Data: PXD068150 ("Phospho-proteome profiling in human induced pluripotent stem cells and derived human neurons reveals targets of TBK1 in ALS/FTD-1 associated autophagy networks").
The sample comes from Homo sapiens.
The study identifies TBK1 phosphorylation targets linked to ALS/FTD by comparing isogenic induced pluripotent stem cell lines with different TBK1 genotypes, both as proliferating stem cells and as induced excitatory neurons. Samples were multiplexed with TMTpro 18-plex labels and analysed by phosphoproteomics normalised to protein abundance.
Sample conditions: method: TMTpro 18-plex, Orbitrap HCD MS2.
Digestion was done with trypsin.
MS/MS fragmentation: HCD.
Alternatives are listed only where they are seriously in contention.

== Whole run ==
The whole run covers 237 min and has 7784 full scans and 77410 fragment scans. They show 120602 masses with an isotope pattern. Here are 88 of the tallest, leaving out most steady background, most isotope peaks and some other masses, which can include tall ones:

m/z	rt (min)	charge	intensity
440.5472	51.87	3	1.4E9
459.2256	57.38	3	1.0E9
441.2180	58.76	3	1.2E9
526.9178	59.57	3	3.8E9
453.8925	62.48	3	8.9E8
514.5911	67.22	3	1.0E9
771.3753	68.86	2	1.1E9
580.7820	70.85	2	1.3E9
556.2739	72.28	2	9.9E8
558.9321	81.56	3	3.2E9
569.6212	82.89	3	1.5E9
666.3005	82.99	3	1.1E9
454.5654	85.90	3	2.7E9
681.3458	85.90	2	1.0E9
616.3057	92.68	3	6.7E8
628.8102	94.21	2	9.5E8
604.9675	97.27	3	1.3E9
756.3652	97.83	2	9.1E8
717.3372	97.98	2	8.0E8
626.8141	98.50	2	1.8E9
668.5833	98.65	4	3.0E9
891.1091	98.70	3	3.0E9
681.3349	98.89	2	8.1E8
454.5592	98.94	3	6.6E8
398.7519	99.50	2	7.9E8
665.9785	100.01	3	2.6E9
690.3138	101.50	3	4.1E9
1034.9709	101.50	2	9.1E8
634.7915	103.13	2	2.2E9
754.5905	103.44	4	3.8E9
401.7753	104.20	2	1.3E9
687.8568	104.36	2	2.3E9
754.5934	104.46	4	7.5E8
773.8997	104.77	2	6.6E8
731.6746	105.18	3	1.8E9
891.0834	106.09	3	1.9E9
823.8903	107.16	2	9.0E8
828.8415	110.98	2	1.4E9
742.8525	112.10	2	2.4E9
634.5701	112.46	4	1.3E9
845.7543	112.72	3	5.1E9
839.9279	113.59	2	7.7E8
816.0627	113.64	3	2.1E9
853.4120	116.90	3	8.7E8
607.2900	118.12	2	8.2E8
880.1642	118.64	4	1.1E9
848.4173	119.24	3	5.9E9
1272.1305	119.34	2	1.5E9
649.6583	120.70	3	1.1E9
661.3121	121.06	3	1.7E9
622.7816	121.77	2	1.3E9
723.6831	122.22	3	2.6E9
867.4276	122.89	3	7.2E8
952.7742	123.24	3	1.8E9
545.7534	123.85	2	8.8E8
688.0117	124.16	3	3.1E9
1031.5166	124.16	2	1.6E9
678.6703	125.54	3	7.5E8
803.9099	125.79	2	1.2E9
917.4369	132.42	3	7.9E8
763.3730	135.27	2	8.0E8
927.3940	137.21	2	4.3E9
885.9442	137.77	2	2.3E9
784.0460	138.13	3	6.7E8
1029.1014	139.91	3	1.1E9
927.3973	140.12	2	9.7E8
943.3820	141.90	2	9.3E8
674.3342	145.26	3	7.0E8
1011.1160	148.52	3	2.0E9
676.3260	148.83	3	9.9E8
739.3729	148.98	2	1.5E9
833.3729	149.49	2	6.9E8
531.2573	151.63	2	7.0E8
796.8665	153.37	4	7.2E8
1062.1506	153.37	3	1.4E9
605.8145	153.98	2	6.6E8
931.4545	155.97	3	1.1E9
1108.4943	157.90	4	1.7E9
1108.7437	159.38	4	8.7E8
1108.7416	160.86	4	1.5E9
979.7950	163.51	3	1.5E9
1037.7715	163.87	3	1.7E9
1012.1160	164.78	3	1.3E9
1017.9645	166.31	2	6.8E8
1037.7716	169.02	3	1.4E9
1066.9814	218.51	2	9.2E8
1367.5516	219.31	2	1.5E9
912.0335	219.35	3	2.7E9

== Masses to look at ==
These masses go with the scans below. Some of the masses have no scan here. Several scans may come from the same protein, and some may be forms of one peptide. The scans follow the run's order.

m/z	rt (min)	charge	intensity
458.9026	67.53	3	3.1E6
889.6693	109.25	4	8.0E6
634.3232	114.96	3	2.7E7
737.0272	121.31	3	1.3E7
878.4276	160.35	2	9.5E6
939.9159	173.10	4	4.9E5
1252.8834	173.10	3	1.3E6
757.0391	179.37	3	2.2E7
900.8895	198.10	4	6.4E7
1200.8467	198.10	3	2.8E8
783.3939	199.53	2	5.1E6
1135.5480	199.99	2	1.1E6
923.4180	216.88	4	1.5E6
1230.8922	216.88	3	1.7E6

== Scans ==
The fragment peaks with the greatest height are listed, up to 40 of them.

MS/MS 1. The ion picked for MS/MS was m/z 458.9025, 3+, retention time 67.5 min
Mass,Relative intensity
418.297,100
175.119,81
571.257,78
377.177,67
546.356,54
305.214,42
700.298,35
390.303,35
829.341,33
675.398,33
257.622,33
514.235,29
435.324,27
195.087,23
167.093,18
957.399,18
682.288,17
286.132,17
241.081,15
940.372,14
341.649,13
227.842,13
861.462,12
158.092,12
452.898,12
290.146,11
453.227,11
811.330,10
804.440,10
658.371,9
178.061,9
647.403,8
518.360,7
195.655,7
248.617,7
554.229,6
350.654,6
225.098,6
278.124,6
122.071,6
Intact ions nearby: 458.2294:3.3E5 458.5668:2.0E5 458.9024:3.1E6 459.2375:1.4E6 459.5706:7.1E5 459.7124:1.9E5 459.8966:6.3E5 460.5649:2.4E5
Assignment: (+304.21)-LQEEGHSDR
Estimated probability: 99%
Close rivals: none in contention
Assigned peaks: y(1) (175.12) | y(2) (290.15) | y(3) (377.18) | y(4) (514.24) | y(4)(2+) (257.62) | y(5) (571.26) | y(5)(2+) (286.13) | y(6) (700.30) | y(6)(2+) (350.65) | y(7) (829.34) | y(8) (957.40) | b(1) (418.30) | b(2) (546.36) | b(3) (675.40) | b(4) (804.44) | b(5) (861.46) | y(1)-NH3 (158.09) | y(4)-H2O(2+) (248.62) | y(5)-NH3 (554.23) | y(6)-H2O (682.29) | y(6)-H2O(2+) (341.65) | y(7)-H2O (811.33) | y(8)-NH3 (940.37) | b(3)-NH3 (658.37) | a(1) (390.30) | a(2) (518.36) | a(3) (647.40) | precursor-H2O(3+) (452.90) | precursor-NH3(3+) (453.23) | GH-CO internal (167.09) | GH internal (195.09) | HS internal (225.10) | tag ion (305.21)

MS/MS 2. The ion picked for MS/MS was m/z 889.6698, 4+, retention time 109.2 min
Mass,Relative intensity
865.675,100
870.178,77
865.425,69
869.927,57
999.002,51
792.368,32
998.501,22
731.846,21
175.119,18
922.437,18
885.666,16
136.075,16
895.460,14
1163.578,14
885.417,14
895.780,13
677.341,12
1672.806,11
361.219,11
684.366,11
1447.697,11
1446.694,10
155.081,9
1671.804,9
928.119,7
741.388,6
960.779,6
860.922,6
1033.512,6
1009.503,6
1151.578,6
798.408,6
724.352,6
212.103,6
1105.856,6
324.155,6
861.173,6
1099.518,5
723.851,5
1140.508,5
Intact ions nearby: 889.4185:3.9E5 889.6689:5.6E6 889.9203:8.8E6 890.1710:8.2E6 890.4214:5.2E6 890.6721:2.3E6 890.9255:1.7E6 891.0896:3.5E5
Assignment: (+304.21)-AEGDDYGQPRS(+79.97)PARPQPGEGPGGPGGPPEVSR
Estimated probability: 90%
Close rivals: none in contention
Assigned peaks: y(1) (175.12) | y(3) (361.22) | y(6) (684.37) | y(7) (741.39) | y(8) (798.41) | y(9) (895.46) | y(11) (1009.50) | y(13) (1163.58) | y(16) (1446.69) | y(16)(2+) (723.85) | y(18) (1671.80) | y(21)(2+) (998.50) | b(4) (677.34) | b(5) (792.37) | b(8) (1140.51) | b(11)-H3PO4(2+) (731.85) | precursor-NH3(4+) (885.42) | GPG internal (212.10) | PPE internal (324.16) | immonium Y (136.08) | y(16)(2+) 13C (724.35) | precursor-NH3(4+) 13C (885.67) | y(21)(2+) 13C (999.00) | y(16) 13C (1447.70) | y(18) 13C (1672.81)

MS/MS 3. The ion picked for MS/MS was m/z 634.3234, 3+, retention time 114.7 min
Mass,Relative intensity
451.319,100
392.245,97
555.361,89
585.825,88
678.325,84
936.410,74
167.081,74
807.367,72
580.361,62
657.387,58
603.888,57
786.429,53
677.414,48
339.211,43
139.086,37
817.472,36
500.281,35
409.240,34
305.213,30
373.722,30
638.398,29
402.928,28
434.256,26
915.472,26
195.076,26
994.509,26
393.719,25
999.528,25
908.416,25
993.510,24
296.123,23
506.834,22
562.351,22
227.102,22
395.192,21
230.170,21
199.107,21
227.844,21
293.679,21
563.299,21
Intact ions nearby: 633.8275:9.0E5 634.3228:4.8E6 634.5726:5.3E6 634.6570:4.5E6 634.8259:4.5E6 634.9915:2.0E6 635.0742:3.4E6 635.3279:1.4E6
Assignment: (+304.21)-SPPAEEAAS(+79.97)PEK(+304.21)
Estimated probability: 99%
Close rivals: none in contention
Assigned peaks: y(1) (451.32) | y(2) (580.36) | y(3) (677.41) | y(3)(2+) (339.21) | b(1) (392.25) | b(4) (657.39) | b(5) (786.43) | b(6) (915.47) | y(2)-H2O (562.35) | y(4)-H3PO4(2+) (373.72) | y(5)-H3PO4 (817.47) | y(5)-H3PO4(2+) (409.24) | PPAE internal (395.19) | tag ion (305.21)

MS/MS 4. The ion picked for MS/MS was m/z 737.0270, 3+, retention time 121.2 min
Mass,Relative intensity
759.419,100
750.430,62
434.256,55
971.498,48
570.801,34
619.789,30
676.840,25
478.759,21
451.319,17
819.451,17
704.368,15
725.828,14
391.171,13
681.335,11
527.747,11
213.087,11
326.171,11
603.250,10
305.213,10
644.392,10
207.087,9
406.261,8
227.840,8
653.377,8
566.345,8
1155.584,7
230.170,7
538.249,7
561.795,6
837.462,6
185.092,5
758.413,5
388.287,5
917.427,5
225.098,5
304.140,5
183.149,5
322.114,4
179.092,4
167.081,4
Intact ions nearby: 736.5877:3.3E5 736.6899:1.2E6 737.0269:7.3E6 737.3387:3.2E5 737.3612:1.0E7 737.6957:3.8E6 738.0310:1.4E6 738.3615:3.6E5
Assignment: (+304.21)-EPLDPDPSHS(+79.97)PSDK(+304.21)
Estimated probability: 99%
Close rivals: none in contention
Assigned peaks: y(1) (451.32) | y(2) (566.35) | y(3) (653.38) | y(4) (750.43) | y(5) (917.43) | y(6)(2+) (527.75) | y(8)(2+) (619.79) | y(10)(2+) (725.83) | b(1) (434.26) | b(3) (644.39) | b(4) (759.42) | b(6) (971.50) | b(8) (1155.58) | y(5)-H3PO4 (819.45) | y(6)-H3PO4(2+) (478.76) | y(8)-H3PO4(2+) (570.80) | y(10)-H3PO4(2+) (676.84) | b(10)-H3PO4(2+) (681.34) | a(1) (406.26) | precursor-H3PO4(3+) (704.37) | PS-H2O internal (167.08) | PS internal (185.09) | SH-H2O internal (207.09) | DP internal (213.09) | SH internal (225.10) | PLD internal (326.17) | PLDPD internal (538.25) | tag ion (305.21)

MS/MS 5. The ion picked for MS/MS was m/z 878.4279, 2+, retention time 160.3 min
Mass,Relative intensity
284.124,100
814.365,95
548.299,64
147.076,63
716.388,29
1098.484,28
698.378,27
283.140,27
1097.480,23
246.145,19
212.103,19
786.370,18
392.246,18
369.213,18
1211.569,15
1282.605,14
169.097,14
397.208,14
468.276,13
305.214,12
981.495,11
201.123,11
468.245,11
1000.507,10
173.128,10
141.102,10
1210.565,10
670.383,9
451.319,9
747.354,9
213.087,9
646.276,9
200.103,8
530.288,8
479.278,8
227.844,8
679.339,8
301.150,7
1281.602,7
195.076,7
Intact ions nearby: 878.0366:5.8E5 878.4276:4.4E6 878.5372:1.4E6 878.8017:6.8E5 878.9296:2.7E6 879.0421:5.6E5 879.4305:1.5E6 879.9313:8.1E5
Assignment: (+304.21)-SSS(+79.97)PAPADIAQTVQ
Estimated probability: 98%
Close rivals: none in contention
Assigned peaks: y(1) (147.08) | y(2) (246.15) | b(1) (392.25) | b(2) (479.28) | b(3) (646.28) | b(5) (814.37) | b(8) (1097.48) | b(9) (1210.57) | b(10) (1281.60) | b(3)-H3PO4 (548.30) | b(5)-H3PO4 (716.39) | a(5) (786.37) | PA-CO internal (141.10) | PA internal (169.10) | TV-CO internal (173.13) | AQ internal (200.10) | TV internal (201.12) | AQT-H2O internal (283.14) | PAD internal (284.12) | AQT internal (301.15) | PADI internal (397.21) | PADIA internal (468.25) | tag ion (305.21) | b(8) 13C (1098.48)

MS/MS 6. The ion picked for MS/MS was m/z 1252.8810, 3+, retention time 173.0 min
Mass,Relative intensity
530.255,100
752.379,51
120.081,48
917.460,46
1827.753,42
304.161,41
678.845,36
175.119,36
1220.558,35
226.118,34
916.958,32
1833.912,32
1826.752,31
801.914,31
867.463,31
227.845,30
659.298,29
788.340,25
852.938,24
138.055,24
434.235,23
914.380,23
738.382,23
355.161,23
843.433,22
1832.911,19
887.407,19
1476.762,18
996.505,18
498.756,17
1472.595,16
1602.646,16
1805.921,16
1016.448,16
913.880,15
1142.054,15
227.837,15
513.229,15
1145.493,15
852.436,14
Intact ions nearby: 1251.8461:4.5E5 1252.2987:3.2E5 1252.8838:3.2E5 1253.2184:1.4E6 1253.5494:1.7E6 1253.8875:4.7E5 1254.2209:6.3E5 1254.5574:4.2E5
Assignment: (+304.21)-RYQDEVFGGFVTEPQEES(+79.97)EEEVEEPEER
Estimated probability: 99%
Close rivals: none in contention
Assigned peaks: y(1) (175.12) | y(2) (304.16) | y(4) (530.26) | y(5) (659.30) | y(6) (788.34) | y(7) (887.41) | y(8) (1016.45) | y(9) (1145.49) | b(4) (867.46) | b(4)(2+) (434.24) | b(5) (996.51) | b(5)(2+) (498.76) | b(9)(2+) (678.85) | b(10)(2+) (752.38) | b(11)(2+) (801.91) | b(12)(2+) (852.44) | b(13) (1832.91) | b(13)(2+) (916.96) | y(4)-NH3 (513.23) | y(12)-H3PO4 (1472.60) | y(15)-H3PO4 (1826.75) | y(15)-H3PO4(2+) (913.88) | b(12)-H2O(2+) (843.43) | PQ internal (226.12) | EPQ internal (355.16) | immonium F (120.08) | b(12)(2+) 13C (852.94) | y(15)-H3PO4(2+) 13C (914.38) | b(13)(2+) 13C (917.46) | y(15)-H3PO4 13C (1827.75) | b(13) 13C (1833.91)

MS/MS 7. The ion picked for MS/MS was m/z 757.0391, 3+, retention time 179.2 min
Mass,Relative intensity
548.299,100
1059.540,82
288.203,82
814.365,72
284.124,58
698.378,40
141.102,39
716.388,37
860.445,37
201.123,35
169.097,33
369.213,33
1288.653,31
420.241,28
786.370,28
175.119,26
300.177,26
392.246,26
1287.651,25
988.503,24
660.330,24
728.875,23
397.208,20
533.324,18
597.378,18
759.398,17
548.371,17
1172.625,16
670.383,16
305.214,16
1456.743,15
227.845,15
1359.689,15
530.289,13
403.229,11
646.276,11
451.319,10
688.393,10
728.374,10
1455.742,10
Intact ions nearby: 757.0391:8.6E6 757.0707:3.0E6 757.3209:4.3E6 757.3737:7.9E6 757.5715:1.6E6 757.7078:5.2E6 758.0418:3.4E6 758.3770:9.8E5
Relative to scan 5, the neutral mass is about 513.25 Da heavier. Shared peaks include that scan's b(1), b(3) and b(5). Moved by the same mass: that scan's y(1) to 660.33 (y(5) here), y(2) to 759.40 (y(6) here).
Assignment: (+304.21)-SSS(+79.97)PAPADIAQTVQEDLR
Estimated probability: 70%
Close rivals: (+304.21)-SS(+79.97)SPAPADIAQTVQEDLR - 25%
These differ only in where the modification sits.
Assigned peaks (top candidate): y(1) (175.12) | y(2) (288.20) | y(3) (403.23) | y(5) (660.33) | y(6) (759.40) | y(7) (860.45) | y(8) (988.50) | y(9) (1059.54) | y(10) (1172.63) | y(11) (1287.65) | y(13) (1455.74) | y(13)(2+) (728.37) | b(1) (392.25) | b(3) (646.28) | b(5) (814.37) | b(3)-H3PO4 (548.30) | b(5)-H3PO4 (716.39) | a(5) (786.37) | PA-CO internal (141.10) | PA internal (169.10) | TV internal (201.12) | PAD internal (284.12) | PADI internal (397.21) | tag ion (305.21) | y(11) 13C (1288.65) | y(13) 13C (1456.74)

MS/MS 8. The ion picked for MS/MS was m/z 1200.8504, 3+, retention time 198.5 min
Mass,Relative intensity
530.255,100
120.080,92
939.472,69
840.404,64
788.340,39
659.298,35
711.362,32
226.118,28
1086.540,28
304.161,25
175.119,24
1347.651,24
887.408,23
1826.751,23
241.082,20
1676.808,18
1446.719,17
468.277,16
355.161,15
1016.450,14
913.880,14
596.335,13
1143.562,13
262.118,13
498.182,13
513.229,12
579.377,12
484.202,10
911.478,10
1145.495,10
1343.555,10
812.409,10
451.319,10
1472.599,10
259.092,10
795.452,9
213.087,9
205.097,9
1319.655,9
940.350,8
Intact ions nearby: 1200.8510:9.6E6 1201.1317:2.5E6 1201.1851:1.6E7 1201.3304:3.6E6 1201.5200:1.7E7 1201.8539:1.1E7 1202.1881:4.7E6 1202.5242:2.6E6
Compared with scan 6, this peptide measures about 156.09 Da lighter. The peaks in common include that scan's y(1), y(2), y(4), y(5), y(6), y(7), y(8) and y(9). Moved by the same mass: that scan's b(4) to 711.36 (b(3) here), b(5) to 840.40 (b(4) here), b(13) to 1676.81 (b(12) here).
Assignment: (+304.21)-YQDEVFGGFVTEPQEES(+79.97)EEEVEEPEER
Estimated probability: 99%
Close rivals: none in contention
Assigned peaks: y(1) (175.12) | y(2) (304.16) | y(4) (530.26) | y(5) (659.30) | y(6) (788.34) | y(7) (887.41) | y(8) (1016.45) | y(9) (1145.50) | b(1) (468.28) | b(2) (596.34) | b(3) (711.36) | b(4) (840.40) | b(5) (939.47) | b(6) (1086.54) | b(7) (1143.56) | b(9) (1347.65) | b(10) (1446.72) | b(12) (1676.81) | y(4)-NH3 (513.23) | y(11)-H3PO4 (1343.56) | y(12)-H3PO4 (1472.60) | y(15)-H3PO4 (1826.75) | y(15)-H3PO4(2+) (913.88) | a(4) (812.41) | a(5) (911.48) | a(9) (1319.66) | FG internal (205.10) | PQ internal (226.12) | EE-H2O internal (241.08) | EE internal (259.09) | FGG internal (262.12) | EPQ internal (355.16) | EPQE internal (484.20) | immonium F (120.08)

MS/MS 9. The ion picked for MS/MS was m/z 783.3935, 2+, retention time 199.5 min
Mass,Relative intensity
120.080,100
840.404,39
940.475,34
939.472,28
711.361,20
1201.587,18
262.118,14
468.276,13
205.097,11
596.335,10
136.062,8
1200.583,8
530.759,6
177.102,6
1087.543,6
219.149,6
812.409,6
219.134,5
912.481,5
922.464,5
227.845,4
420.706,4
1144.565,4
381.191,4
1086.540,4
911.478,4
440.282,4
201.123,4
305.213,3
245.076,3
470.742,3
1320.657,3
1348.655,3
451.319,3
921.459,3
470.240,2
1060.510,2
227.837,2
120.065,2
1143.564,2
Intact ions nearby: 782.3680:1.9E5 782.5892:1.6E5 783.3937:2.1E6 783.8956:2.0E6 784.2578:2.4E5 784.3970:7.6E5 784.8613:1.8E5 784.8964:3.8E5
Compared with scan 8, the neutral mass is about 2034.76 Da lighter. Shared peaks include that scan's b(1), b(2), b(3), b(4), b(5), b(6) and b(7).
Assignment: (+304.21)-YQDEVFGGFVT
Estimated probability: 99%
Close rivals: none in contention
Assigned peaks: y(1) (120.07) | y(2) (219.13) | b(1) (468.28) | b(2) (596.34) | b(3) (711.36) | b(4) (840.40) | b(5) (939.47) | b(6) (1086.54) | b(7) (1143.56) | b(8) (1200.58) | y(2)-H2O (201.12) | b(5)-H2O (921.46) | a(1) (440.28) | a(4) (812.41) | a(5) (911.48) | FG-CO internal (177.10) | FG internal (205.10) | DE internal (245.08) | FGG internal (262.12) | immonium F (120.08) | tag ion (305.21)

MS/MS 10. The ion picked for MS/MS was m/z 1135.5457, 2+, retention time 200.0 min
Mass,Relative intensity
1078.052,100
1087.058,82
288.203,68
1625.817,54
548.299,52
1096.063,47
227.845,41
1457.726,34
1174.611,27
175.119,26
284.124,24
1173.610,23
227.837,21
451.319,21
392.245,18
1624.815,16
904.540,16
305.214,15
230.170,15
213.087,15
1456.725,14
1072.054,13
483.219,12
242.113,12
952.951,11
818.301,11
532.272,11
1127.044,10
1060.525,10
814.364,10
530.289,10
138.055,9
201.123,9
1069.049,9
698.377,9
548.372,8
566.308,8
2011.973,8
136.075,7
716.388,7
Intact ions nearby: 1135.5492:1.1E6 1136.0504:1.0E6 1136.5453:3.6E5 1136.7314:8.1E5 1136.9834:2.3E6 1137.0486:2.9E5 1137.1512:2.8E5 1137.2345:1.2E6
Assignment: (+304.21)-SSS(+79.97)PAPADIAQTVQEDLR picked at isotope +1
Estimated probability: 50%
Close rivals: (+304.21)-SS(+79.97)SPAPADIAQTVQEDLR picked at isotope +1 - 10%; none of these - 40%
These differ only in where the modification sits.
Assigned peaks (top candidate): y(1) (175.12) | y(2) (288.20) | y(4) (532.27) | b(1) (392.25) | b(5) (814.36) | b(3)-H3PO4 (548.30) | b(5)-H3PO4 (716.39) | PAD internal (284.12) | tag ion (305.21)

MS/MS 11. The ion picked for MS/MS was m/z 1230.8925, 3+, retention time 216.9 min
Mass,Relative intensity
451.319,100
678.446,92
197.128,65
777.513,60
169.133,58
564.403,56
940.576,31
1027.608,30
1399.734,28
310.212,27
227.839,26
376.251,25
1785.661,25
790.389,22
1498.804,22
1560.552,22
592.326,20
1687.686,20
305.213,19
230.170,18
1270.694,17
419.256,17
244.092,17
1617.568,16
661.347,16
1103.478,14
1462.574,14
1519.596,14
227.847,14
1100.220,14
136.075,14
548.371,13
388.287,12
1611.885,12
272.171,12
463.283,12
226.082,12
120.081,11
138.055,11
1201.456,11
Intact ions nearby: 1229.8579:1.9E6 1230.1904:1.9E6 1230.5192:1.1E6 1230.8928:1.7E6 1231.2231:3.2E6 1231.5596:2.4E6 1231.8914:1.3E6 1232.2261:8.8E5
Assignment: (+304.21)-ASES(+79.97)EES(+79.97)DEDDGPAPVIVENESYVNLK(+304.21)
Estimated probability: 99%
Close rivals: none in contention
Assigned peaks: y(1) (451.32) | y(2) (564.40) | y(3) (678.45) | y(4) (777.51) | y(5) (940.58) | y(6) (1027.61) | y(8) (1270.69) | y(9) (1399.73) | y(10) (1498.80) | y(11) (1611.89) | b(1) (376.25) | b(2) (463.28) | b(3) (592.33) | b(4)-H3PO4 (661.35) | b(5)-H3PO4 (790.39) | b(8)-H3PO4 (1201.46) | b(11)-H3PO4 (1560.55) | b(12)-H3PO4 (1617.57) | b(14)-H3PO4 (1785.66) | PV-CO internal (169.13) | PV internal (197.13) | EN-H2O internal (226.08) | EN internal (244.09) | PVI internal (310.21) | immonium Y (136.08) | tag ion (305.21)

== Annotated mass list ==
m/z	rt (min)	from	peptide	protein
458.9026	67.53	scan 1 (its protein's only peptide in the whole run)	(+304.21)-LQEEGHSDR	ZBTB34 (rests on one peptide)
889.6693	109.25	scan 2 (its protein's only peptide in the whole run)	(+304.21)-AEGDDYGQPRS(+79.97)PARPQPGEGPGGPGGPPEVSR	PLEKHA4 (rests on one peptide)
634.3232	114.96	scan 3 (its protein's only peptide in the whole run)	(+304.21)-SPPAEEAAS(+79.97)PEK(+304.21)	NEFH (rests on one peptide)
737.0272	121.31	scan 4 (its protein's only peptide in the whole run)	(+304.21)-EPLDPDPSHS(+79.97)PSDK(+304.21)	TOR1AIP2 (rests on one peptide)
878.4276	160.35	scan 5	(+304.21)-SSS(+79.97)PAPADIAQTVQ	G3BP1
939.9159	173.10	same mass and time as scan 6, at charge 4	(+304.21)-RYQDEVFGGFVTEPQEES(+79.97)EEEVEEPEER	G3BP1
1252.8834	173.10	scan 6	(+304.21)-RYQDEVFGGFVTEPQEES(+79.97)EEEVEEPEER	G3BP1
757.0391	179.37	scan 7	(+304.21)-SSS(+79.97)PAPADIAQTVQEDLR (site uncertain)	G3BP1
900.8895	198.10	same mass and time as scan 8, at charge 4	(+304.21)-YQDEVFGGFVTEPQEES(+79.97)EEEVEEPEER	G3BP1
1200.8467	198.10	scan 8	(+304.21)-YQDEVFGGFVTEPQEES(+79.97)EEEVEEPEER	G3BP1
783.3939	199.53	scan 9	(+304.21)-YQDEVFGGFVT	G3BP1
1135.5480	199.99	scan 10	(+304.21)-SSS(+79.97)PAPADIAQTVQEDLR picked at isotope +1 (uncertain)	G3BP1, if the peptide is right
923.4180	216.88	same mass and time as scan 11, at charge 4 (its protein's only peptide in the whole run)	(+304.21)-ASES(+79.97)EES(+79.97)DEDDGPAPVIVENESYVNLK(+304.21)	DHX57 (rests on one peptide)
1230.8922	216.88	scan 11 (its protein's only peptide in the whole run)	(+304.21)-ASES(+79.97)EES(+79.97)DEDDGPAPVIVENESYVNLK(+304.21)	DHX57 (rests on one peptide)

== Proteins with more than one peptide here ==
- Scans 5, 6, 7, 8 and 9: 5 peptides of Ras GTPase-activating protein-binding protein 1 (G3BP1, Q13283). These scans cover residues 132-159 and 230-247 of its 466 residues. Scan 10 may belong here too.